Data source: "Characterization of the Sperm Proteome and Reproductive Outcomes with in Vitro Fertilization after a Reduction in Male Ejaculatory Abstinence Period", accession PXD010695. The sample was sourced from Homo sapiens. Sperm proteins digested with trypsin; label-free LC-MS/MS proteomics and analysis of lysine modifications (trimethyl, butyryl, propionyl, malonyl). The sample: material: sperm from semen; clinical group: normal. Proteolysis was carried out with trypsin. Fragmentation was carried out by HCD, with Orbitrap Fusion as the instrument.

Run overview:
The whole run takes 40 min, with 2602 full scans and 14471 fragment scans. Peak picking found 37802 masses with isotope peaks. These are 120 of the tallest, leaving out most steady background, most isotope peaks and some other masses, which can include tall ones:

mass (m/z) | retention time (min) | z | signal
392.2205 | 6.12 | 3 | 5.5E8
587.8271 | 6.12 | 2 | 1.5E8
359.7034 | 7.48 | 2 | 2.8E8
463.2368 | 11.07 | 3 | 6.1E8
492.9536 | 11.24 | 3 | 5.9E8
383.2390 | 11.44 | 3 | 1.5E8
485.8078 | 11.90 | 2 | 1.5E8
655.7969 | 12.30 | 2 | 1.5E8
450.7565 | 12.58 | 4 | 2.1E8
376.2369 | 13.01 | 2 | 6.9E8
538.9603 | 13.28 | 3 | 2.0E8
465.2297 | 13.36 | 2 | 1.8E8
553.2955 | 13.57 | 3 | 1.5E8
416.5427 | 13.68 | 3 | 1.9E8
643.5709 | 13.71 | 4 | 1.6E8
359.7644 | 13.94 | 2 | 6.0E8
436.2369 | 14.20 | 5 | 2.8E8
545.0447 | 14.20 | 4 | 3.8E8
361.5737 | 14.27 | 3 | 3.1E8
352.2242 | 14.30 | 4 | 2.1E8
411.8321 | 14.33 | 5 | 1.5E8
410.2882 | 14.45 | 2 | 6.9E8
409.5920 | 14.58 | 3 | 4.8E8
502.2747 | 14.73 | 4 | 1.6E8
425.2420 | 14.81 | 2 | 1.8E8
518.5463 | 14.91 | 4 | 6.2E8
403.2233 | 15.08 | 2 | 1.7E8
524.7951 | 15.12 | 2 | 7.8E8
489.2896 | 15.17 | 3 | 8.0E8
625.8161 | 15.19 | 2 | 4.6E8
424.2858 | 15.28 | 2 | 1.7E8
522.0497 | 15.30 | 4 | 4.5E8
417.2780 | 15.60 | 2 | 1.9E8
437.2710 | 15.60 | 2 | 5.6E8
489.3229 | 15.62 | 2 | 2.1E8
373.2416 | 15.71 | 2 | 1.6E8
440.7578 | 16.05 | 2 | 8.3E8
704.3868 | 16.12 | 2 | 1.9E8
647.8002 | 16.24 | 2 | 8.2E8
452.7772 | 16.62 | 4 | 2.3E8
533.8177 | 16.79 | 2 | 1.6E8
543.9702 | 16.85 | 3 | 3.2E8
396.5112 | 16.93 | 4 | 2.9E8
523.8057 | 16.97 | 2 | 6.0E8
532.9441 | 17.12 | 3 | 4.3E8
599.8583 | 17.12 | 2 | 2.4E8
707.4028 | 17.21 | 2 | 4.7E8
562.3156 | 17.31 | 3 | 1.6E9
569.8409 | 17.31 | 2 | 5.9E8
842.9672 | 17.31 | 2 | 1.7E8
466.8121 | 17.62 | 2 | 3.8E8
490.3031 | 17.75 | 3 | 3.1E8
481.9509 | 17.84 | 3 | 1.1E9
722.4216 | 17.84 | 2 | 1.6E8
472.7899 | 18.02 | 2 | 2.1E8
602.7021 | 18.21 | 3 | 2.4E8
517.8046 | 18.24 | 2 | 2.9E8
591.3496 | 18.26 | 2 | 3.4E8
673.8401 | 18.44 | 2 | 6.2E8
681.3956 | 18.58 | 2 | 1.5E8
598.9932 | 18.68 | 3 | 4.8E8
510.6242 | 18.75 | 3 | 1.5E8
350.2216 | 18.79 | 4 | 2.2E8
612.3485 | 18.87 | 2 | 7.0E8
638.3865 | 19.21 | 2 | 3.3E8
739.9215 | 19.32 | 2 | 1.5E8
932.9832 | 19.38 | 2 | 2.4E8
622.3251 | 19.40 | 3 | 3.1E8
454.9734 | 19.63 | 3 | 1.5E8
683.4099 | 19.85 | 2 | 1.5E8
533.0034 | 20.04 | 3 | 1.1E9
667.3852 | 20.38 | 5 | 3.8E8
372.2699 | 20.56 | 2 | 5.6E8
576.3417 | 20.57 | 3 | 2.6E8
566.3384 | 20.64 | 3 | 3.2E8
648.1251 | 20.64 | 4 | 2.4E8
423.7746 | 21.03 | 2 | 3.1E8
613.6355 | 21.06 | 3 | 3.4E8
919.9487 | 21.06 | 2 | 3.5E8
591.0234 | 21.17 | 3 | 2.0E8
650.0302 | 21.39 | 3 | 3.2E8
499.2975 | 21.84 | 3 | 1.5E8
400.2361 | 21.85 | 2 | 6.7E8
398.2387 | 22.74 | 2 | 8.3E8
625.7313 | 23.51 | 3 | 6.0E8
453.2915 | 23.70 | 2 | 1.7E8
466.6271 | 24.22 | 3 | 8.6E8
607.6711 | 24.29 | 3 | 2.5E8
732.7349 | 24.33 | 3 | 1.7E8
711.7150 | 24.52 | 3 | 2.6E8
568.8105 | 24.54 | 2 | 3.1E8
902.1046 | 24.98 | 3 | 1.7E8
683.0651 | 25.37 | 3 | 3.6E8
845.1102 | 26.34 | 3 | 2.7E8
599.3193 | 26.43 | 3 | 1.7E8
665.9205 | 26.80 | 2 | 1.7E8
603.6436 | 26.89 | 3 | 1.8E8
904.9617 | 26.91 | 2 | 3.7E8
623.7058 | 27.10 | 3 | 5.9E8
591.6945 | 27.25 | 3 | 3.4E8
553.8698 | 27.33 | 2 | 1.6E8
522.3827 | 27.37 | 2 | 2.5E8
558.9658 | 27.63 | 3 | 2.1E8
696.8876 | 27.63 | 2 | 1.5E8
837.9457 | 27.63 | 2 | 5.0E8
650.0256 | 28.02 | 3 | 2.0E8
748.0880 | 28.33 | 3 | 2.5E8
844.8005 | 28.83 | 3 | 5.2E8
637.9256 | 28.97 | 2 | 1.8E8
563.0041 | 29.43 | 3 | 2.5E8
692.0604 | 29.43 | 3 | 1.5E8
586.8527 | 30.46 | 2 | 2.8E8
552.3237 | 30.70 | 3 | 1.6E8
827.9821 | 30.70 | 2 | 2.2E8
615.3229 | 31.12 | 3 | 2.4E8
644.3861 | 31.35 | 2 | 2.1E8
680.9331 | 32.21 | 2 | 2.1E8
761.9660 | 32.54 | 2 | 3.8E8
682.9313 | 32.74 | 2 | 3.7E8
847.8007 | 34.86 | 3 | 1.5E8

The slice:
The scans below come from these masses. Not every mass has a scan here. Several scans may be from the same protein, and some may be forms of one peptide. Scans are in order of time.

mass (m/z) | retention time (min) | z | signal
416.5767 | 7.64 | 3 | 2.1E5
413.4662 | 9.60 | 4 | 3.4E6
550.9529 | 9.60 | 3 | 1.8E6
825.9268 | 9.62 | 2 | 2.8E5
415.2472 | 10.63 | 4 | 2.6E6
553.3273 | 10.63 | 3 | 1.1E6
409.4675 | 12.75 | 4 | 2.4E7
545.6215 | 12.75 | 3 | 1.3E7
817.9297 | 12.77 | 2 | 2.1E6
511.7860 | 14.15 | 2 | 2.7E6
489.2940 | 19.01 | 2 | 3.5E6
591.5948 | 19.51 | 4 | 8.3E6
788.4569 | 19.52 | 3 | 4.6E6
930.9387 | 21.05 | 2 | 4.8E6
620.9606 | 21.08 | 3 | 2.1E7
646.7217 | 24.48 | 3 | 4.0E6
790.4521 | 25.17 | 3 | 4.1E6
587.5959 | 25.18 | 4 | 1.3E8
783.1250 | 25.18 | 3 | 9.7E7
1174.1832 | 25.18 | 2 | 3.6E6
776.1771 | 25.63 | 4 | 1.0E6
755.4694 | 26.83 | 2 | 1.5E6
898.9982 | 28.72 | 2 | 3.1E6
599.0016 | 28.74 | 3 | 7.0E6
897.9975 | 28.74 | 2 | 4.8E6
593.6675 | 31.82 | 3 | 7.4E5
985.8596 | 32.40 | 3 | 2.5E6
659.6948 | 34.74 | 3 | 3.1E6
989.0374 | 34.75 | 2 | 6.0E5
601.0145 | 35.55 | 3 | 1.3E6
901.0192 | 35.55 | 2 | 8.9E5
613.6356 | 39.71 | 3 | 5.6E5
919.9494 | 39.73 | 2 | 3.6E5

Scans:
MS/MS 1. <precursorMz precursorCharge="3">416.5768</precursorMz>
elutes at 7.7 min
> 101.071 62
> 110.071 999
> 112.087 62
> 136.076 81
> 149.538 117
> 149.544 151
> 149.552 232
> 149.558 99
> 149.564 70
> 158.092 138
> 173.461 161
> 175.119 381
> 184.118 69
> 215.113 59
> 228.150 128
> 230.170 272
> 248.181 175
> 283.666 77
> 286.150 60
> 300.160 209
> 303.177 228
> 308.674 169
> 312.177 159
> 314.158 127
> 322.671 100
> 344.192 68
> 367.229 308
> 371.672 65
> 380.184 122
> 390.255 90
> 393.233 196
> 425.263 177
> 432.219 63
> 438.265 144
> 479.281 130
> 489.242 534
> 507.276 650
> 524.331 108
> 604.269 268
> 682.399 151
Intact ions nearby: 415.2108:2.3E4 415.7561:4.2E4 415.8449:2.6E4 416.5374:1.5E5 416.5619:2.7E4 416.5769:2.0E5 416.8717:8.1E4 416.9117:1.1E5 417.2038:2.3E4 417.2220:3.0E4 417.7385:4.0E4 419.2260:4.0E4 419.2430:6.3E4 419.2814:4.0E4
Top candidate: (tmt)-HAQGTVLHR, confident
Source protein: Coronin-7 (CORO7, P57737)
Ions assigned:
101.071  imm. Q
110.071  imm. H
112.087  imm. R-NH3
158.092  y1-NH3
175.119  y1
184.118  b1++
230.170  cleaved tag
283.666  b3++
312.177  y2
367.229  b1
425.263  y3
438.265  b2
524.331  y4
682.399  y6

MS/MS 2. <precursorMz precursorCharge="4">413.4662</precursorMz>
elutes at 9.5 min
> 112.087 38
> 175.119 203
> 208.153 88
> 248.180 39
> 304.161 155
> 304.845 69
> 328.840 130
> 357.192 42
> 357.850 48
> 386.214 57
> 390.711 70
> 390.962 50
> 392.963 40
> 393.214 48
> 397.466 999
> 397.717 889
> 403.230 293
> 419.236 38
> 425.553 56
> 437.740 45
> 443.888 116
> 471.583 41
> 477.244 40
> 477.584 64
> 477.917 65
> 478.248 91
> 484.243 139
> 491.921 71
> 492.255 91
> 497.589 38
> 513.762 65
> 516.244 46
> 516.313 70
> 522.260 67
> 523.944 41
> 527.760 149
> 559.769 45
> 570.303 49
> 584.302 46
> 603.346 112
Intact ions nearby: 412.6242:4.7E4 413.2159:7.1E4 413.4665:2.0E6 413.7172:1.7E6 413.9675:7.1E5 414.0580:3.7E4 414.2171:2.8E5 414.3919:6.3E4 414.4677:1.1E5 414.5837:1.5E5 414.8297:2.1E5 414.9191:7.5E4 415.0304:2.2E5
Top candidate: (tmt)-M(ox)REDRDSLVER, confident
Source protein: Outer dense fiber protein 2 (ODF2, Q5BJF6)
Ions assigned:
112.087  imm. R-NH3
175.119  y1
304.161  y2
397.466  prec-CH4SO++++
397.717  prec-CH4SO++++ M+1
403.230  y3
425.553  y10+++
437.740  y7++
516.244  b6-NH3++
516.313  y4
603.346  y5

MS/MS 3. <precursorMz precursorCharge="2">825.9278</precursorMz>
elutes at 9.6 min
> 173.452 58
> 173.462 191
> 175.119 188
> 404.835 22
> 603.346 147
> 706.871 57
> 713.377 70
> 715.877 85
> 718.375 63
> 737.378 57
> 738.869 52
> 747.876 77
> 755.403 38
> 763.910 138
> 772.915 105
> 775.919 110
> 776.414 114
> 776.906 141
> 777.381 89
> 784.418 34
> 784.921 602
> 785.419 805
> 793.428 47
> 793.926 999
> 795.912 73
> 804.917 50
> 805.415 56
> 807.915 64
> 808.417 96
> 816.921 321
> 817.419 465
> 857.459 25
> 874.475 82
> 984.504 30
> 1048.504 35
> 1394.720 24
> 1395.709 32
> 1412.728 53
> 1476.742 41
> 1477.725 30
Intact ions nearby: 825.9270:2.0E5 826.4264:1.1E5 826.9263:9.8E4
Top candidate: (tmt)-M(ox)REDRDSLVER, fairly confident
Source protein: Outer dense fiber protein 2 (ODF2, Q5BJF6)
Ions assigned:
175.119  y1
603.346  y5
713.377  b4-CH4SO
718.375  y6
738.869  b10++
777.381  b4
793.926  prec-CH4SO++
816.921  prec-H2O++
817.419  prec-NH3++
874.475  y7
984.504  b6-CH4SO
1048.504  b6
1412.728  b10-CH4SO
1476.742  b10

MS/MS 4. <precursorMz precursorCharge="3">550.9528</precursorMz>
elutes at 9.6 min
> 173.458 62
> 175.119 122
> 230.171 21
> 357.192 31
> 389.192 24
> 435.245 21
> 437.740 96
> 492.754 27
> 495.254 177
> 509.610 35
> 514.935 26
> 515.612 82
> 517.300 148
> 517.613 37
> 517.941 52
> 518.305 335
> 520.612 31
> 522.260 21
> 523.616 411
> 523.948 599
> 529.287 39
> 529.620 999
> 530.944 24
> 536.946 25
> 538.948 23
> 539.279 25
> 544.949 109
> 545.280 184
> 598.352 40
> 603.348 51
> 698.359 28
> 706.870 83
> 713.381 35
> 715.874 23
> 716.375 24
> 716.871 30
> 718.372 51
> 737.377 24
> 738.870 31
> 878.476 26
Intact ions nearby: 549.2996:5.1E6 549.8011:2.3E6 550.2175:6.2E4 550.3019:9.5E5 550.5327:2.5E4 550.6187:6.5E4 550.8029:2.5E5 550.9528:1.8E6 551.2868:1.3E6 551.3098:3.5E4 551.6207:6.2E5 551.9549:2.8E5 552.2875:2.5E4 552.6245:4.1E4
The same neutral mass as scan 2, at another charge and at about the same time. Recurring here: scan 2's y1, y5 and y7++.
Top candidate: (tmt)-M(ox)REDRDSLVER, confident
Source protein: Outer dense fiber protein 2 (ODF2, Q5BJF6)
Ions assigned:
175.119  y1
230.171  cleaved tag
389.192  b4++
437.740  y7++
495.254  y8++
529.620  prec-CH4SO+++
544.949  prec-H2O+++
545.280  prec-NH3+++
598.352  b3-CH4SO
603.348  y5
713.381  b4-CH4SO
718.372  y6
738.870  b10++

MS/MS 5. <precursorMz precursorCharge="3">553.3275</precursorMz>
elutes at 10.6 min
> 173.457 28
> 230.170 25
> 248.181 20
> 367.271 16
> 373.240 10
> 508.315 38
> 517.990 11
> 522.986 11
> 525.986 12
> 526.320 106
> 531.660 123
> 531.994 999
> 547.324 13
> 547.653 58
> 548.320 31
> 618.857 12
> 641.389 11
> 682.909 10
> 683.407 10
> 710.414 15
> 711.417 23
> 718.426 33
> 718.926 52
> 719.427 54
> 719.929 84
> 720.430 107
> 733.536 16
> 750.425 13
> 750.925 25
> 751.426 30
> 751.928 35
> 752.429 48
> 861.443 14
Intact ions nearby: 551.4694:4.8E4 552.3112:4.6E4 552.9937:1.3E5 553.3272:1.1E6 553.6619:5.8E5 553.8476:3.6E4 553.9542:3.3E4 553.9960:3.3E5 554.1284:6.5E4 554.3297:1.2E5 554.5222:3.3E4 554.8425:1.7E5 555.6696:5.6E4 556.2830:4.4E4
Top candidate: (tmt)-M(ox)NRYDK(tmt)K(tmt), fairly confident
Source protein: Outer dense fiber protein 2 (ODF2, Q5BJF6)
Ions assigned:
230.170  cleaved tag
367.271  y2++
531.994  prec-CH4SO+++
547.324  prec-H2O+++
547.653  prec-NH3+++
641.389  y6++
733.536  y2
861.443  b5-CH4SO

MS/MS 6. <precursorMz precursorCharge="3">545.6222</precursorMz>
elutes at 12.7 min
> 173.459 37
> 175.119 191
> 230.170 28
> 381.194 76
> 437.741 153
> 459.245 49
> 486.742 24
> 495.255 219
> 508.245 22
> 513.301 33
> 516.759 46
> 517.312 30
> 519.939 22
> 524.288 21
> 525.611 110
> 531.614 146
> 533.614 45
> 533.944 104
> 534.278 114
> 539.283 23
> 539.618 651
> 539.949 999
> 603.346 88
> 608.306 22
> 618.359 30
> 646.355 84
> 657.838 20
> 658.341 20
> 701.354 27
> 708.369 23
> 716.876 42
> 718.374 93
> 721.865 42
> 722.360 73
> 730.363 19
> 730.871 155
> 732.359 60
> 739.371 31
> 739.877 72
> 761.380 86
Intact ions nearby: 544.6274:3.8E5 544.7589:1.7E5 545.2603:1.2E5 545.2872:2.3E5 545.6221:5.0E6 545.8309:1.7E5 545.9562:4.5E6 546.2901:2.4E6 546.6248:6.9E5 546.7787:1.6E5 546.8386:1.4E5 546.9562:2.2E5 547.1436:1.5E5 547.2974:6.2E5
Relative to scan 2, the neutral mass is about 15.99 Da lighter. Recurring here: that scan's y1, y5 and y7++.
Top candidate: (tmt)-MREDRDSLVER, confident
Source protein: Outer dense fiber protein 2 (ODF2, Q5BJF6)
Ions assigned:
175.119  y1
230.170  cleaved tag
381.194  b4++
437.741  y7++
459.245  b5++
486.742  y8-NH3++
495.255  y8++
508.245  b6-NH3++
516.759  b6++
517.312  b2
539.618  prec-H2O+++
539.949  prec-NH3+++
603.346  y5
608.306  b8-NH3++
618.359  a3
646.355  b3
657.838  b9-NH3++
658.341  b9-NH3++ M+1
718.374  y6
721.865  b10-H2O++
722.360  b10-NH3++
730.871  b10++
761.380  b4

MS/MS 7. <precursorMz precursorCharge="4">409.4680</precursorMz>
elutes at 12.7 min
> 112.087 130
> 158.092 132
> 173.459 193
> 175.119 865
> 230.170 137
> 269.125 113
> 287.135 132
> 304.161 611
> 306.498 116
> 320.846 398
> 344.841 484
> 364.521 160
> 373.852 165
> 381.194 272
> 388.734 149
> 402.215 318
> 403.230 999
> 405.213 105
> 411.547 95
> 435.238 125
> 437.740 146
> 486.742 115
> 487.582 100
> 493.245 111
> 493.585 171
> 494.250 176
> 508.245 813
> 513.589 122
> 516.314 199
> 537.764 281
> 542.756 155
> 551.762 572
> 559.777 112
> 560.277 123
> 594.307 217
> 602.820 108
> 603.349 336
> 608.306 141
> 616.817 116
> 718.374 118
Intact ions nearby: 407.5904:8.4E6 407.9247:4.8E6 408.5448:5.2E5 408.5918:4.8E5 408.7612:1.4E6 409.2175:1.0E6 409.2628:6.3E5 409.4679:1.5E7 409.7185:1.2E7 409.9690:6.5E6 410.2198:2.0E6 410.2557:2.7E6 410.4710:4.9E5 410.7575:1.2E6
Same neutral mass as scan 6, in a different charge state and at about the same time. Recurring here: that scan's b4++, y1, y5, y6 and y7++.
Top candidate: (tmt)-MREDRDSLVER, confident
Source protein: Outer dense fiber protein 2 (ODF2, Q5BJF6)
Ions assigned:
112.087  imm. R-NH3
158.092  y1-NH3
175.119  y1
230.170  cleaved tag
287.135  y2-NH3
304.161  y2
306.498  b5+++
344.841  b6+++
373.852  b7+++
381.194  b4++
403.230  y3
405.213  prec-NH3++++
411.547  b8+++
437.740  y7++
486.742  y8-NH3++
487.582  b10+++
508.245  b6-NH3++
516.314  y4
551.762  b7-NH3++
559.777  y9++
560.277  b7++
603.349  y5
608.306  b8-NH3++
616.817  b8++
718.374  y6

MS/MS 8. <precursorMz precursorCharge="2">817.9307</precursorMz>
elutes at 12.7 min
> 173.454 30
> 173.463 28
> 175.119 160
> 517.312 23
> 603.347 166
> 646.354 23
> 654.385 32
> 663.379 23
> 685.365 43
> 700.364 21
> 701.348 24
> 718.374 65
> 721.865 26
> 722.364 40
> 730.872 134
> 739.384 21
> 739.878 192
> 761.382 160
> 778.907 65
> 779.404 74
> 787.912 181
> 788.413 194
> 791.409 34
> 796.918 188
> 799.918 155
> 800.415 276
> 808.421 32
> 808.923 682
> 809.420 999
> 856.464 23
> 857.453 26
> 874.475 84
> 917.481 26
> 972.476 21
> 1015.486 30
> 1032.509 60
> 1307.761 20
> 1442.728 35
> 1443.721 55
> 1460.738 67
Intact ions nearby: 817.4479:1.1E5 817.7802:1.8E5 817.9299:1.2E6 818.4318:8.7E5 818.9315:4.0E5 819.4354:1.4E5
The same neutral mass as scan 6, in a different charge state and at about the same time. Recurring here: scan 6's b2, b3, b4, b10++, y1, y5 and y6.
Top candidate: (tmt)-MREDRDSLVER, confident
Source protein: Outer dense fiber protein 2 (ODF2, Q5BJF6)
Ions assigned:
175.119  y1
517.312  b2
603.347  y5
646.354  b3
700.364  y6-H2O
701.348  y6-NH3
718.374  y6
721.865  b10-H2O++
722.364  b10-NH3++
730.872  b10++
761.382  b4
808.923  prec-H2O++
809.420  prec-NH3++
856.464  y7-H2O
857.453  y7-NH3
874.475  y7
917.481  b5
972.476  y8-NH3
1015.486  b6-NH3
1032.509  b6
1442.728  b10-H2O
1443.721  b10-NH3
1460.738  b10

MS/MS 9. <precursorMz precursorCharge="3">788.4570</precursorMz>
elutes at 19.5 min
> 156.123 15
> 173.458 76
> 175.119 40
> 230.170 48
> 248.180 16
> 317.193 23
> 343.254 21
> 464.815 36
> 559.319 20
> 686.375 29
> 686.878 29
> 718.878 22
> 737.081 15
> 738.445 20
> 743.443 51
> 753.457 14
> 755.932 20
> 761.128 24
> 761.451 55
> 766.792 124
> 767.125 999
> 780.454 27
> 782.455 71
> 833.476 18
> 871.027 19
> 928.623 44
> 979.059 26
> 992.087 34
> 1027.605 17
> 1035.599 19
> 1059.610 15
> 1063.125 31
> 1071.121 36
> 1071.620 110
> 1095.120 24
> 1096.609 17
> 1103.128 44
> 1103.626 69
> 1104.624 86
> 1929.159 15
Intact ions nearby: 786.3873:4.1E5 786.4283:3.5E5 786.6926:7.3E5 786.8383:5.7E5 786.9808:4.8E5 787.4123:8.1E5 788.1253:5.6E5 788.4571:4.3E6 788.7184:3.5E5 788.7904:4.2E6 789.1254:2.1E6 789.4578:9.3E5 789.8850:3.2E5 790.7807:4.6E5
Top candidate: (tmt)-ILK(tmt)DEM(ox)NK(tmt)EIEAAR, fairly confident
Source protein: Outer dense fiber protein 2 (ODF2, Q5BJF6)
Ions assigned:
175.119  y1
230.170  cleaved tag
317.193  y3
343.254  b1
464.815  b4++
559.319  y5
767.125  prec-CH4SO+++
782.455  prec-H2O+++
928.623  b4
1027.605  y7-H2O
1059.610  b12++
1095.120  b13++

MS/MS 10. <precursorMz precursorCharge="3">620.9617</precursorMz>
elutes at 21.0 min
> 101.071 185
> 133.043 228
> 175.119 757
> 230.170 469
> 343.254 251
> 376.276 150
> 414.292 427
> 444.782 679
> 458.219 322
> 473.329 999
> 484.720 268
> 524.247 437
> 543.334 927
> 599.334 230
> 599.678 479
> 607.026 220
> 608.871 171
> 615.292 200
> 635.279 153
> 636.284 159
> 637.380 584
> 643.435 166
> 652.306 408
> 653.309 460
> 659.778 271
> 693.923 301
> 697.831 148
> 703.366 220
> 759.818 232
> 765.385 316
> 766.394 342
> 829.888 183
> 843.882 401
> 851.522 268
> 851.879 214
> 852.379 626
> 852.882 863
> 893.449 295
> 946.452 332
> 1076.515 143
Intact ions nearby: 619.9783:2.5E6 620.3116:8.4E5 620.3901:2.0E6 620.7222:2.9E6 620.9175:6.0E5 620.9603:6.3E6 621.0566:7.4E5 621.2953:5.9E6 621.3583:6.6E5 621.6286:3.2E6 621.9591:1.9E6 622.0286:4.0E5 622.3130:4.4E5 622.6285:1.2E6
Top candidate: (tmt)-LAEC(cam)QDQLQGYER with a sodium ion in place of a proton (+21.982 Da); the site is not settled, fairly confident
Source protein: Outer dense fiber protein 2 (ODF2, Q5BJF6)
Ions assigned:
101.071  imm. Q
133.043  imm. C(cam)
175.119  y1
230.170  cleaved tag
343.254  b1
414.292  b2
524.247  y4
543.334  b3
615.292  prec-NH3+++
635.279  y5-NH3
652.306  y5
659.778  y10++
703.366  b4
759.818  y12++
765.385  y6
893.449  y7

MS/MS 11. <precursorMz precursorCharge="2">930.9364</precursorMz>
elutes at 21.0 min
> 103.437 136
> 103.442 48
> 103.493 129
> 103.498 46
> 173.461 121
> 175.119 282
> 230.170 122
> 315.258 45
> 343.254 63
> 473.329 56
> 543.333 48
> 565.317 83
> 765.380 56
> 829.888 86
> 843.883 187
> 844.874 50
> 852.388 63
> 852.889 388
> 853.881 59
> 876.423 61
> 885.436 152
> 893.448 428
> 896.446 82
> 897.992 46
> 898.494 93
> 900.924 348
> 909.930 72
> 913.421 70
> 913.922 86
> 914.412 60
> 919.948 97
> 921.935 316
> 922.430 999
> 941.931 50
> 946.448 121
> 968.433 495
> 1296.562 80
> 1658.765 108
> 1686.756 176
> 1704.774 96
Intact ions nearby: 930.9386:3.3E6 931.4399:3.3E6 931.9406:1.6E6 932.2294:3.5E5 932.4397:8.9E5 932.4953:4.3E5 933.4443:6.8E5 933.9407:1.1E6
Top candidate: (tmt)-LAEC(cam)QDQLQGYER + a sodium ion in place of a proton (+21.982 Da) (site open), tentative
Source protein: Outer dense fiber protein 2 (ODF2, Q5BJF6), if the peptide is right
Ions assigned:
175.119  y1
230.170  cleaved tag
315.258  a1
343.254  b1
565.317  b3
765.380  y6
876.423  y7-NH3
893.448  y7
921.935  prec-H2O++
922.430  prec-NH3++
968.433  b6
1296.562  y10
1658.765  a12
1686.756  b12

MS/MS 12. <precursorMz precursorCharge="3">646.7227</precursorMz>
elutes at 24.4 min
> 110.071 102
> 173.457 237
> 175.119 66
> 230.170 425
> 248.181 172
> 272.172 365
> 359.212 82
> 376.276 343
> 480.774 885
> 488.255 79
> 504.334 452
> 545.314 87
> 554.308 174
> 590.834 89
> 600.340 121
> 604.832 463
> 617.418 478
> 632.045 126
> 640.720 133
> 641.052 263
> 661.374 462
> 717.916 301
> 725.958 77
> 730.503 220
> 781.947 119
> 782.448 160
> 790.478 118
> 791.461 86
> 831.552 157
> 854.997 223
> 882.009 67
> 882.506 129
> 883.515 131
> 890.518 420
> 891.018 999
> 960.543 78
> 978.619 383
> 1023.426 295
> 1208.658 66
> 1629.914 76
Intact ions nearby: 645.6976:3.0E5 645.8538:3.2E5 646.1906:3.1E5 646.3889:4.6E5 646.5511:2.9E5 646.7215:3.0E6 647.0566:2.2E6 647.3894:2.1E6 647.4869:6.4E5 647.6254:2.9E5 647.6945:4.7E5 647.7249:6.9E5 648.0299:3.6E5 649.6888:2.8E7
Top candidate: (tmt)-EEK(tmt)DFTILQK(tmt), confident
Source protein: Outer dense fiber protein 2 (ODF2, Q5BJF6)
Ions assigned:
230.170  cleaved tag
359.212  b1
376.276  y1
480.774  b4++
488.255  b2
504.334  y2
554.308  b5++
604.832  b6++
617.418  y3
640.720  prec-H2O+++
641.052  prec-NH3+++
661.374  b7++
717.916  b8++
725.958  y8++
730.503  y4
781.947  b9++
782.448  b9++ M+1
790.478  y9++
831.552  y5
960.543  b4
978.619  y6
1208.658  b6

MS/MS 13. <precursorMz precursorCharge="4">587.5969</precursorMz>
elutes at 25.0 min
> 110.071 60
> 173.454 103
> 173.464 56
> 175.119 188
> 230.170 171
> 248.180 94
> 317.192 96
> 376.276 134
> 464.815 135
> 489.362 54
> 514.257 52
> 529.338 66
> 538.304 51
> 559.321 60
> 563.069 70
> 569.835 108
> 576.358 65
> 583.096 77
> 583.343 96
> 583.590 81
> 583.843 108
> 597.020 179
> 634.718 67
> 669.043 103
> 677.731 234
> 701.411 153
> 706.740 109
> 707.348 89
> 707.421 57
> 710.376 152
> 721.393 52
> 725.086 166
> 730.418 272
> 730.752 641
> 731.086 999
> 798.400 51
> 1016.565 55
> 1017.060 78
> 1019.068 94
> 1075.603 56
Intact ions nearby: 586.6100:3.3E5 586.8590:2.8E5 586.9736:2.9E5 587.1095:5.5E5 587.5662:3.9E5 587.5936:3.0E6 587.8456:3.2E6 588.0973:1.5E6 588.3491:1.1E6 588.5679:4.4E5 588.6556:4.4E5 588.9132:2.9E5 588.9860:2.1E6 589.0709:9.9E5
Relative to scan 9, the neutral mass is about 15.99 Da lighter. Recurring here: that scan's b4++, y1, y3 and y5.
Top candidate: (tmt)-ILK(tmt)DEMNK(tmt)EIEAAR, confident
Source protein: Outer dense fiber protein 2 (ODF2, Q5BJF6)
Ions assigned:
175.119  y1
230.170  cleaved tag
317.192  y3
464.815  b4++
529.338  b5++
559.321  y5
583.096  prec-H2O++++
583.343  prec-NH3++++
583.590  prec-NH3++++ M+1
583.843  prec-NH3++++ M+2
597.020  b9+++
634.718  b10+++
669.043  y13+++
677.731  b11+++
701.411  b12+++
710.376  y10++
725.086  b13+++

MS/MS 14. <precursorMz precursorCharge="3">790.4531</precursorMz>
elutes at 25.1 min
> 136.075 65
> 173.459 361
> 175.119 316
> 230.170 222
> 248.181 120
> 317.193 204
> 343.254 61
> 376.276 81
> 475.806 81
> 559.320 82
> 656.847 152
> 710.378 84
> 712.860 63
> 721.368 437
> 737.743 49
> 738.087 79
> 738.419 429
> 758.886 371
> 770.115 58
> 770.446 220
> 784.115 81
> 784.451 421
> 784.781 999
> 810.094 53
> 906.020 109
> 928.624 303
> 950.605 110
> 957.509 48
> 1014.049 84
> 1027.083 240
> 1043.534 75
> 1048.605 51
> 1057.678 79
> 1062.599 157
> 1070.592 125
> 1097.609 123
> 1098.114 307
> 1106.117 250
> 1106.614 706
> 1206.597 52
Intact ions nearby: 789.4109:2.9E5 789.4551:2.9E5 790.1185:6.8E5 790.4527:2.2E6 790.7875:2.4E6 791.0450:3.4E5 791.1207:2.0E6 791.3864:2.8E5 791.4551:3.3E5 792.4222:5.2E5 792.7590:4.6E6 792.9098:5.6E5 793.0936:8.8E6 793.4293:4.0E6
Relative to scan 13, this peptide measures about 21.98 Da heavier. The peaks in common include that scan's y1, y3 and y5. Shifted by that mass, divided by the ion's charge: scan 13's y10++ to 721.368.
Top candidate: (tmt)-ILK(tmt)DEMNK(tmt)EIEAAR with a sodium ion in place of a proton (+21.982 Da) (unlocalised), fairly confident
Source protein: Outer dense fiber protein 2 (ODF2, Q5BJF6)
Ions assigned:
175.119  y1
230.170  cleaved tag
317.193  y3
343.254  b1
559.320  y5
656.847  y9++
712.860  y10-NH3++
721.368  y10++
784.451  prec-H2O+++
784.781  prec-NH3+++
906.020  b9++
928.624  b4
957.509  y12++
1014.049  y13++
1027.083  b11++
1062.599  b12++
1098.114  b13++

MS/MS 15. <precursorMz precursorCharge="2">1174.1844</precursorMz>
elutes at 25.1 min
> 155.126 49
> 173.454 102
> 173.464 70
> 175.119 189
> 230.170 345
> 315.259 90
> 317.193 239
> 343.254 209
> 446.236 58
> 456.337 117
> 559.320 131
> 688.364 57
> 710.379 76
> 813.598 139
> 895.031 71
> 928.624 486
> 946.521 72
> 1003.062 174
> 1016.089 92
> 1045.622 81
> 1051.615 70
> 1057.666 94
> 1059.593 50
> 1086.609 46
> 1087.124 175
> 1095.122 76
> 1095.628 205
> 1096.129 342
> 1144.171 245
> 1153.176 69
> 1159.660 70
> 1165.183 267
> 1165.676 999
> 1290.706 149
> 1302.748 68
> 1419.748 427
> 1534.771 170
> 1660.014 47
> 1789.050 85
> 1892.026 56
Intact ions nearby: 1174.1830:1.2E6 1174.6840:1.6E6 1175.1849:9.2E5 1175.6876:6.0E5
The same neutral mass as scan 13, in a different charge state and at about the same time. Recurring here: that scan's y1, y3, y5 and y10++.
Top candidate: (tmt)-ILK(tmt)DEMNK(tmt)EIEAAR, confident
Source protein: Outer dense fiber protein 2 (ODF2, Q5BJF6)
Ions assigned:
175.119  y1
230.170  cleaved tag
315.259  a1
317.193  y3
343.254  b1
446.236  y4
456.337  b2
559.320  y5
688.364  y6
710.379  y10++
813.598  b3
895.031  b9++
928.624  b4
946.521  y12++
1003.062  y13++
1016.089  b11++
1045.622  y7
1051.615  b12++
1057.666  b5
1087.124  b13++
1159.660  y8
1165.183  prec-H2O++
1165.676  prec-NH3++
1290.706  y9
1302.748  b7
1419.748  y10
1534.771  y11
1660.014  b8
1789.050  b9
1892.026  y12

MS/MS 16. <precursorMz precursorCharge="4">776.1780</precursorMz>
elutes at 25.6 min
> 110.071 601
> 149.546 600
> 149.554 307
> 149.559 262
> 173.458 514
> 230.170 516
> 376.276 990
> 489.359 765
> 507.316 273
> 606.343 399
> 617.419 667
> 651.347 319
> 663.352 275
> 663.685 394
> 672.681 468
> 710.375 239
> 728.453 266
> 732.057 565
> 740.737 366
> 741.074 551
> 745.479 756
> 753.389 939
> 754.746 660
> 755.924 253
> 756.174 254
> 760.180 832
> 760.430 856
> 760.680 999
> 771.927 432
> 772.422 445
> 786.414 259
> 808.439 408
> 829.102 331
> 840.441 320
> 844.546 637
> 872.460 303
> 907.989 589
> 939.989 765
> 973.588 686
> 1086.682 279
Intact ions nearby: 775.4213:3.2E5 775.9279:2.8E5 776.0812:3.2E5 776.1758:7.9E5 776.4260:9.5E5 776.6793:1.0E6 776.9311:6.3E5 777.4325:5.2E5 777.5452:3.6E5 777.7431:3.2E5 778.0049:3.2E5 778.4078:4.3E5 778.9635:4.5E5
Top candidate: (tmt)-ASFAPM(ox)EDK(tmt)LN(deam)QAHLEVQQLK(tmt), fairly confident
Source protein: Outer dense fiber protein 2 (ODF2, Q5BJF6)
Ions assigned:
110.071  imm. H
230.170  cleaved tag
376.276  y1
489.359  y2
507.316  a3
606.343  b4
617.419  y3
672.681  b14+++
710.375  b15+++
728.453  y4-NH3
745.479  y4
753.389  b16+++
760.180  prec-CH4SO++++
760.430  y11-H2O++
771.927  prec-NH3++++
786.414  b17+++
829.102  b18+++
840.441  b11++
844.546  y5
939.989  b13++
973.588  y6
1086.682  y7

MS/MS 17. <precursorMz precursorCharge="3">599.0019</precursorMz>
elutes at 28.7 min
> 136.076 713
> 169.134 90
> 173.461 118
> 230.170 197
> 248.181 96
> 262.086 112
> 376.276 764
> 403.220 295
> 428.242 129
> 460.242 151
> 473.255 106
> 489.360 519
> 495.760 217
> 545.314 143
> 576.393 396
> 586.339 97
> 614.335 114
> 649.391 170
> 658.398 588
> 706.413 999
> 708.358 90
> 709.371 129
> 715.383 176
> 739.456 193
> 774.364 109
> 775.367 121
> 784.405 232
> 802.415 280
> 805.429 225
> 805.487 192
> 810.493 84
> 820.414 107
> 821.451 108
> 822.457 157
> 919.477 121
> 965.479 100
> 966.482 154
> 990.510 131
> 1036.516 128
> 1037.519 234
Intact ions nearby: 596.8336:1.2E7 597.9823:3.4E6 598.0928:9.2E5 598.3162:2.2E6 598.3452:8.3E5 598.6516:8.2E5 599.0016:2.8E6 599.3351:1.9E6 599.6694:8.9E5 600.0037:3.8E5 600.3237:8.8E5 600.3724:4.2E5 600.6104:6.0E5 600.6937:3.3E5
Top candidate: (tmt)-IDSLM(ox)NAVGC(cam)LK(tmt), confident
Source protein: Outer dense fiber protein 2 (ODF2, Q5BJF6)
Ions assigned:
230.170  cleaved tag
262.086  internal M(ox)N
376.276  y1
489.360  y2
545.314  b3
649.391  y3
658.398  b4
706.413  y4
805.429  b5
805.487  y5
919.477  b6
990.510  b7

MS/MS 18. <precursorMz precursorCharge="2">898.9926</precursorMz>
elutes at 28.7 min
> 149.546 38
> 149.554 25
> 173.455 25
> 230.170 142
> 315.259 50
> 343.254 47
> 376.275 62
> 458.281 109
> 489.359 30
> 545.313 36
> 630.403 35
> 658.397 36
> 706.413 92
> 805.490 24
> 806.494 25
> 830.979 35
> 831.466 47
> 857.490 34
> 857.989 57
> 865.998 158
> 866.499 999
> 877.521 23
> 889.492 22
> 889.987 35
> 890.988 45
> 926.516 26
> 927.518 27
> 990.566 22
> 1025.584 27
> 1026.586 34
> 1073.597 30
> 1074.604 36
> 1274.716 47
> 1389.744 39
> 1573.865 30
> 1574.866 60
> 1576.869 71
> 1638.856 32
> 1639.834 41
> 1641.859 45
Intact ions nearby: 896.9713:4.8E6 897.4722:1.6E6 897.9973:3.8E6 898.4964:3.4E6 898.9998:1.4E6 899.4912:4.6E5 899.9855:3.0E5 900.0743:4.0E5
Top candidate: (tmt)-IDSLM(ox)NAVGC(cam)LK(tmt) picked at isotope +2, leaning or (tmt)-IDSLM(ox)N(deam)AVGC(cam)LK(tmt) picked at isotope +1, doubtful
A deamidated peptide is hard to tell from a heavier isotope of the unmodified one.
Source protein: Outer dense fiber protein 2 (ODF2, Q5BJF6)
Ions assigned, taking the likeliest candidate:
230.170  cleaved tag
315.259  a1
343.254  b1
376.275  y1
458.281  b2
489.359  y2
545.313  b3
630.403  a4
658.397  b4
706.413  y4
865.998  prec-CH4SO++
866.499  prec-CH4SO++ M+1
926.516  b7-CH4SO
927.518  b7-CH4SO M+1
990.566  y7
1025.584  b8-CH4SO
1026.586  b8-CH4SO M+1
1073.597  y8-CH4SO
1074.604  y8-CH4SO M+1

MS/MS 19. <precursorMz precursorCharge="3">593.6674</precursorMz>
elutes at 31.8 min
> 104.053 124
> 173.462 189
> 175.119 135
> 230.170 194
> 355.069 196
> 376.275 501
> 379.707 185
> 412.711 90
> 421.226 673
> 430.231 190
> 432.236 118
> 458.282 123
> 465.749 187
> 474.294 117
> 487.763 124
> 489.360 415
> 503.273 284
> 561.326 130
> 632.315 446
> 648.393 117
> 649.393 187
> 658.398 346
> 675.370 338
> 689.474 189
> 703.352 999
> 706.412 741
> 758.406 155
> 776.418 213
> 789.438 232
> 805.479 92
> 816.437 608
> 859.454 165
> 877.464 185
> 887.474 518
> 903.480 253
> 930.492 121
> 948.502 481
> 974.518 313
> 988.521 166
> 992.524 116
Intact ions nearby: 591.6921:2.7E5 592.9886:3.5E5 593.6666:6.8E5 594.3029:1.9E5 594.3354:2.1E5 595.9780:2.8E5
Relative to scan 17, this peptide measures about 16.00 Da lighter. The peaks in common include scan 17's b4, y1, y2, y3, y4 and y5. Moved by the same mass: scan 17's b5 to 789.438, b6 to 903.480, b7 to 974.518.
Top candidate: (tmt)-IDSLMNAVGC(cam)LK(tmt), confident
Source protein: Outer dense fiber protein 2 (ODF2, Q5BJF6)
Ions assigned:
104.053  imm. M
230.170  cleaved tag
376.275  y1
458.282  b2
489.360  y2
649.393  y3
658.398  b4
706.412  y4
789.438  b5
805.479  y5
903.480  b6
974.518  b7

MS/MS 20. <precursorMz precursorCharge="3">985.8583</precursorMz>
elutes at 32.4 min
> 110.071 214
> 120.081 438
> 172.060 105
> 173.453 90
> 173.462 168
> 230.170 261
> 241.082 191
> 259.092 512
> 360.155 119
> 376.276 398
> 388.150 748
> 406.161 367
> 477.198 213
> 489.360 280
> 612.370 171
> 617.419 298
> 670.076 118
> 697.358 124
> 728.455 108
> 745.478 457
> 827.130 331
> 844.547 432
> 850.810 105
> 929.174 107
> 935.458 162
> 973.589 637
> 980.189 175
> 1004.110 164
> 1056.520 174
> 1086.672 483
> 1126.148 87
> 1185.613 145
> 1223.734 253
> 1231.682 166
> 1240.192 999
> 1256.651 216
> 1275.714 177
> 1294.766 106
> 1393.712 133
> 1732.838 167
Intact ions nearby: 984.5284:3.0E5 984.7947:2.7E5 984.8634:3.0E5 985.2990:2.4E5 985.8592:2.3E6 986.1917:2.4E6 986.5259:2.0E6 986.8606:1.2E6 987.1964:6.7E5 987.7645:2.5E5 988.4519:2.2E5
Top candidate: (tmt)-ASFAPMEDK(succ)LNQAHLEVQQLK(tmt), doubtful
Source protein: Outer dense fiber protein 2 (ODF2, Q5BJF6), if the peptide is right
Ions assigned:
110.071  imm. H
120.081  imm. F
230.170  cleaved tag
376.276  y1
489.360  y2
612.370  y8++
617.419  y3
728.455  y4-NH3
745.478  y4
844.547  y5
935.458  b14++
973.589  y6
980.189  prec-NH3+++
1056.520  b16++
1086.672  y7
1223.734  y8
1294.766  y9
1732.838  b13

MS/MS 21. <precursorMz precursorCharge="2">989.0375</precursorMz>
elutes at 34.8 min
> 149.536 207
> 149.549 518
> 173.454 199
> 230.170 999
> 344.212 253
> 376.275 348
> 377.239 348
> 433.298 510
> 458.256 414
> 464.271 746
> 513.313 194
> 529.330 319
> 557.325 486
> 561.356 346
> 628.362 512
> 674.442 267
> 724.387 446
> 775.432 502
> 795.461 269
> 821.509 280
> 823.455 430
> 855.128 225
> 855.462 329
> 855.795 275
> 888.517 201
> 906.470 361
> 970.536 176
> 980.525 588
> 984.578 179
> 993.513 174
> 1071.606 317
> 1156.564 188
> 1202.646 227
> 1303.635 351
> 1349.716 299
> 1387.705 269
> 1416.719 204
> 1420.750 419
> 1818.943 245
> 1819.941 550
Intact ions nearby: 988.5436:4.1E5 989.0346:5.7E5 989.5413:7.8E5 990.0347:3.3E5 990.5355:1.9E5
Top candidate: (tmt)-NNVAFMSYFLQGK(tmt), confident
Source protein: Coatomer subunit beta' (COPB2, P35606)
Ions assigned:
230.170  cleaved tag
344.212  b1
376.275  y1
433.298  y2
458.256  b2
529.330  a3
557.325  b3
561.356  y3
628.362  b4
674.442  y4
775.432  b5
821.509  y5
906.470  b6
980.525  prec-NH3++
984.578  y6
1071.606  y7
1156.564  b8
1202.646  y8
1303.635  b9
1349.716  y9
1416.719  b10
1420.750  y10

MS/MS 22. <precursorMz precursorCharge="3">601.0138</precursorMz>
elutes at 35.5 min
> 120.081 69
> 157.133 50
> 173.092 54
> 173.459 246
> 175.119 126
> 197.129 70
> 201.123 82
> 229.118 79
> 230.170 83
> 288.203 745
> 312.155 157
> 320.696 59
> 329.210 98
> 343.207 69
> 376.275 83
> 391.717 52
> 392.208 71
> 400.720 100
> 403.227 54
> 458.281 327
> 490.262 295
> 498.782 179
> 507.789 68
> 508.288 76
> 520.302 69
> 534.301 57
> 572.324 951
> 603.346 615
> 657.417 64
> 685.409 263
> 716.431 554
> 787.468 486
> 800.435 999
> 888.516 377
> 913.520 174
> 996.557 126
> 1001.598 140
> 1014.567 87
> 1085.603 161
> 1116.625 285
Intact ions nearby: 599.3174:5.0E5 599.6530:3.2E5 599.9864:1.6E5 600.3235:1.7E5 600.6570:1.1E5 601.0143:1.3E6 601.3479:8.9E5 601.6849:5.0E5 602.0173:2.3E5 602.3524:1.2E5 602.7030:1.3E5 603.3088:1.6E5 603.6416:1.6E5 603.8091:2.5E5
Top candidate: (tmt)-K(succ)NIDLTAIISDLR, fairly confident
Source protein: Outer dense fiber protein 2 (ODF2, Q5BJF6)
Ions assigned:
173.092  internal TA
175.119  y1
201.123  internal IS
229.118  internal ID
230.170  cleaved tag
288.203  y2
343.207  b3++
391.717  b4-H2O++
392.208  b4-NH3++
400.720  b4++
403.227  y3
458.281  b1
490.262  y4
498.782  b6-H2O++
507.789  b6++
508.288  b6++ M+1
534.301  b7-H2O++
572.324  b2
603.346  y5
657.417  a3
685.409  b3
716.431  y6
787.468  y7
800.435  b4
888.516  y8
913.520  b5
996.557  b6-H2O
1001.598  y9
1014.567  b6
1085.603  b7
1116.625  y10

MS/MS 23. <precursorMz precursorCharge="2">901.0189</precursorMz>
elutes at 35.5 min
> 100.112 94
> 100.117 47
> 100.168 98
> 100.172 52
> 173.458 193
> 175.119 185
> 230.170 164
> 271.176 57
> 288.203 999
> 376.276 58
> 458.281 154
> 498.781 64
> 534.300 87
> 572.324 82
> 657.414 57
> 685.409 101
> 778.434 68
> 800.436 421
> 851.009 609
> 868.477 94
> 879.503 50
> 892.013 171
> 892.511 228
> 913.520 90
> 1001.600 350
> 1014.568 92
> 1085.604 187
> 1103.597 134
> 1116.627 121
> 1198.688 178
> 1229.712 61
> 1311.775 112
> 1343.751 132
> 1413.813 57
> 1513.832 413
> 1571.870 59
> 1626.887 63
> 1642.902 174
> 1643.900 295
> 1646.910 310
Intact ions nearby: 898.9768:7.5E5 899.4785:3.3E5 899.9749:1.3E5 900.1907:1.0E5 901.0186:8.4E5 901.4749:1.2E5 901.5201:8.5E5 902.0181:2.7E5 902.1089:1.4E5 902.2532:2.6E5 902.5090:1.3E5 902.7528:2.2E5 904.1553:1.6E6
The same neutral mass as scan 22, at another charge and at about the same time. Shared peaks include scan 22's b4, b5, b6, b7, y1, y2, y9 and y10.
Top candidate: (tmt)-K(succ)NIDLTAIISDLR, fairly confident
Source protein: Outer dense fiber protein 2 (ODF2, Q5BJF6)
Ions assigned:
175.119  y1
230.170  cleaved tag
271.176  y2-NH3
288.203  y2
458.281  b1
498.781  b6-H2O++
534.300  b7-H2O++
572.324  b2
657.414  a3
685.409  b3
800.436  b4
892.013  prec-H2O++
892.511  prec-NH3++
913.520  b5
1001.600  y9
1014.568  b6
1085.604  b7
1116.627  y10
1198.688  b8
1229.712  y11
1311.775  b9
1343.751  y12
1513.832  b11

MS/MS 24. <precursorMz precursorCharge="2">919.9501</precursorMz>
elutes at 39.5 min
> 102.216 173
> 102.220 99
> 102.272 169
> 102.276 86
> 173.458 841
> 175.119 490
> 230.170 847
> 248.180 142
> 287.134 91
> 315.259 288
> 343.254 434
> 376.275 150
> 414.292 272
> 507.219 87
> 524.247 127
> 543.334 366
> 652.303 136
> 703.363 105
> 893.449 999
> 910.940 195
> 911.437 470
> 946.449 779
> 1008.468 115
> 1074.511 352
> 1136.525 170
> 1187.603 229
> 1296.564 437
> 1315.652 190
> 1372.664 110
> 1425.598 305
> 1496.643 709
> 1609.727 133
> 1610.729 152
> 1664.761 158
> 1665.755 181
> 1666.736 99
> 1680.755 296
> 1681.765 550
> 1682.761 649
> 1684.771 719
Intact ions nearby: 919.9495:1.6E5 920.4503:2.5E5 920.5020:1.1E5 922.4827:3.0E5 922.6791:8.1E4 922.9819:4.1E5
Relative to scan 10, this peptide measures about 21.98 Da lighter. The peaks in common include scan 10's b1, b2, b3, b4, y1, y4, y5 and y7.
Top candidate: (tmt)-LAEC(cam)QDQLQGYER, confident
Source protein: Outer dense fiber protein 2 (ODF2, Q5BJF6)
Ions assigned:
175.119  y1
230.170  cleaved tag
287.134  y2-NH3
315.259  a1
343.254  b1
414.292  b2
507.219  y4-NH3
524.247  y4
543.334  b3
652.303  y5
703.363  b4
893.449  y7
910.940  prec-H2O++
911.437  prec-NH3++
946.449  b6
1008.468  y8
1074.511  b7
1136.525  y9
1187.603  b8
1296.564  y10
1315.652  b9
1372.664  b10
1425.598  y11
1496.643  y12
1664.761  b12
1665.755  b12 M+1

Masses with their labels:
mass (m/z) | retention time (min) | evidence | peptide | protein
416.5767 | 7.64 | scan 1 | (tmt)-HAQGTVLHR | CORO7
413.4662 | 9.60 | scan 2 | (tmt)-M(ox)REDRDSLVER | ODF2
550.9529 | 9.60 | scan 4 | (tmt)-M(ox)REDRDSLVER | ODF2
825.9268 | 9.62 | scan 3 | (tmt)-M(ox)REDRDSLVER | ODF2
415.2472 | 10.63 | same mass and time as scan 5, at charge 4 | (tmt)-M(ox)NRYDK(tmt)K(tmt) | ODF2
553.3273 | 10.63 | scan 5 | (tmt)-M(ox)NRYDK(tmt)K(tmt) | ODF2
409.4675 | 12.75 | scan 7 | (tmt)-MREDRDSLVER | ODF2
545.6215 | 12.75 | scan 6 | (tmt)-MREDRDSLVER | ODF2
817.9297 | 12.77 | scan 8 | (tmt)-MREDRDSLVER | ODF2
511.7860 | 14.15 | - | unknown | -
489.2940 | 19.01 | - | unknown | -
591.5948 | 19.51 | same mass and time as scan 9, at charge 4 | (tmt)-ILK(tmt)DEM(ox)NK(tmt)EIEAAR | ODF2
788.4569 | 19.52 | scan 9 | (tmt)-ILK(tmt)DEM(ox)NK(tmt)EIEAAR | ODF2
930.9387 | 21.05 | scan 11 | (tmt)-LAEC(cam)QDQLQGYER with a sodium ion in place of a proton (+21.982 Da) (unlocalised) (only a guess) | ODF2, if the peptide is right
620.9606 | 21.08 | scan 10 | (tmt)-LAEC(cam)QDQLQGYER, carrying a sodium ion in place of a proton (+21.982 Da) at an undetermined site | ODF2
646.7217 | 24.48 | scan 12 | (tmt)-EEK(tmt)DFTILQK(tmt) | ODF2
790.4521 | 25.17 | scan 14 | (tmt)-ILK(tmt)DEMNK(tmt)EIEAAR with a sodium ion in place of a proton (+21.982 Da) (unlocalised) | ODF2
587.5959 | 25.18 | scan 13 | (tmt)-ILK(tmt)DEMNK(tmt)EIEAAR | ODF2
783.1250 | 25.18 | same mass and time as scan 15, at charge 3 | (tmt)-ILK(tmt)DEMNK(tmt)EIEAAR | ODF2
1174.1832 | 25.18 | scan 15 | (tmt)-ILK(tmt)DEMNK(tmt)EIEAAR | ODF2
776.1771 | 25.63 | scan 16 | (tmt)-ASFAPM(ox)EDK(tmt)LN(deam)QAHLEVQQLK(tmt) | ODF2
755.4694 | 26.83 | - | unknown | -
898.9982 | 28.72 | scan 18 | (tmt)-IDSLM(ox)NAVGC(cam)LK(tmt) picked at isotope +2 (uncertain) | ODF2
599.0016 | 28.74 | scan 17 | (tmt)-IDSLM(ox)NAVGC(cam)LK(tmt) | ODF2
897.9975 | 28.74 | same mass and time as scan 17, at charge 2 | (tmt)-IDSLM(ox)NAVGC(cam)LK(tmt) | ODF2
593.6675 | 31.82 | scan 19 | (tmt)-IDSLMNAVGC(cam)LK(tmt) | ODF2
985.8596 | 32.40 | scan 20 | (tmt)-ASFAPMEDK(succ)LNQAHLEVQQLK(tmt) (only a guess) | ODF2, if the peptide is right
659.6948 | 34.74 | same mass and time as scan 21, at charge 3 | (tmt)-NNVAFMSYFLQGK(tmt) | COPB2
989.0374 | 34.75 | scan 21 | (tmt)-NNVAFMSYFLQGK(tmt) | COPB2
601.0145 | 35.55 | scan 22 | (tmt)-K(succ)NIDLTAIISDLR | ODF2
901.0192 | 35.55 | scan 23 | (tmt)-K(succ)NIDLTAIISDLR | ODF2
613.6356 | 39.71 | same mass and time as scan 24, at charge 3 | (tmt)-LAEC(cam)QDQLQGYER | ODF2
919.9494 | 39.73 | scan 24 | (tmt)-LAEC(cam)QDQLQGYER | ODF2

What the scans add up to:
- Scans 2, 3, 4, 5, 6, 7, 8, 9, 10, 12, 13, 14, 15, 16, 17, 18, 19, 22, 23 and 24: 8 peptides of Outer dense fiber protein 2 (ODF2, Q5BJF6). These scans cover residues 120-138, 188-197, 483-493, 513-533, 573-586 and 610-635 of its 829 residues. Scans 11 and 20 may belong here too.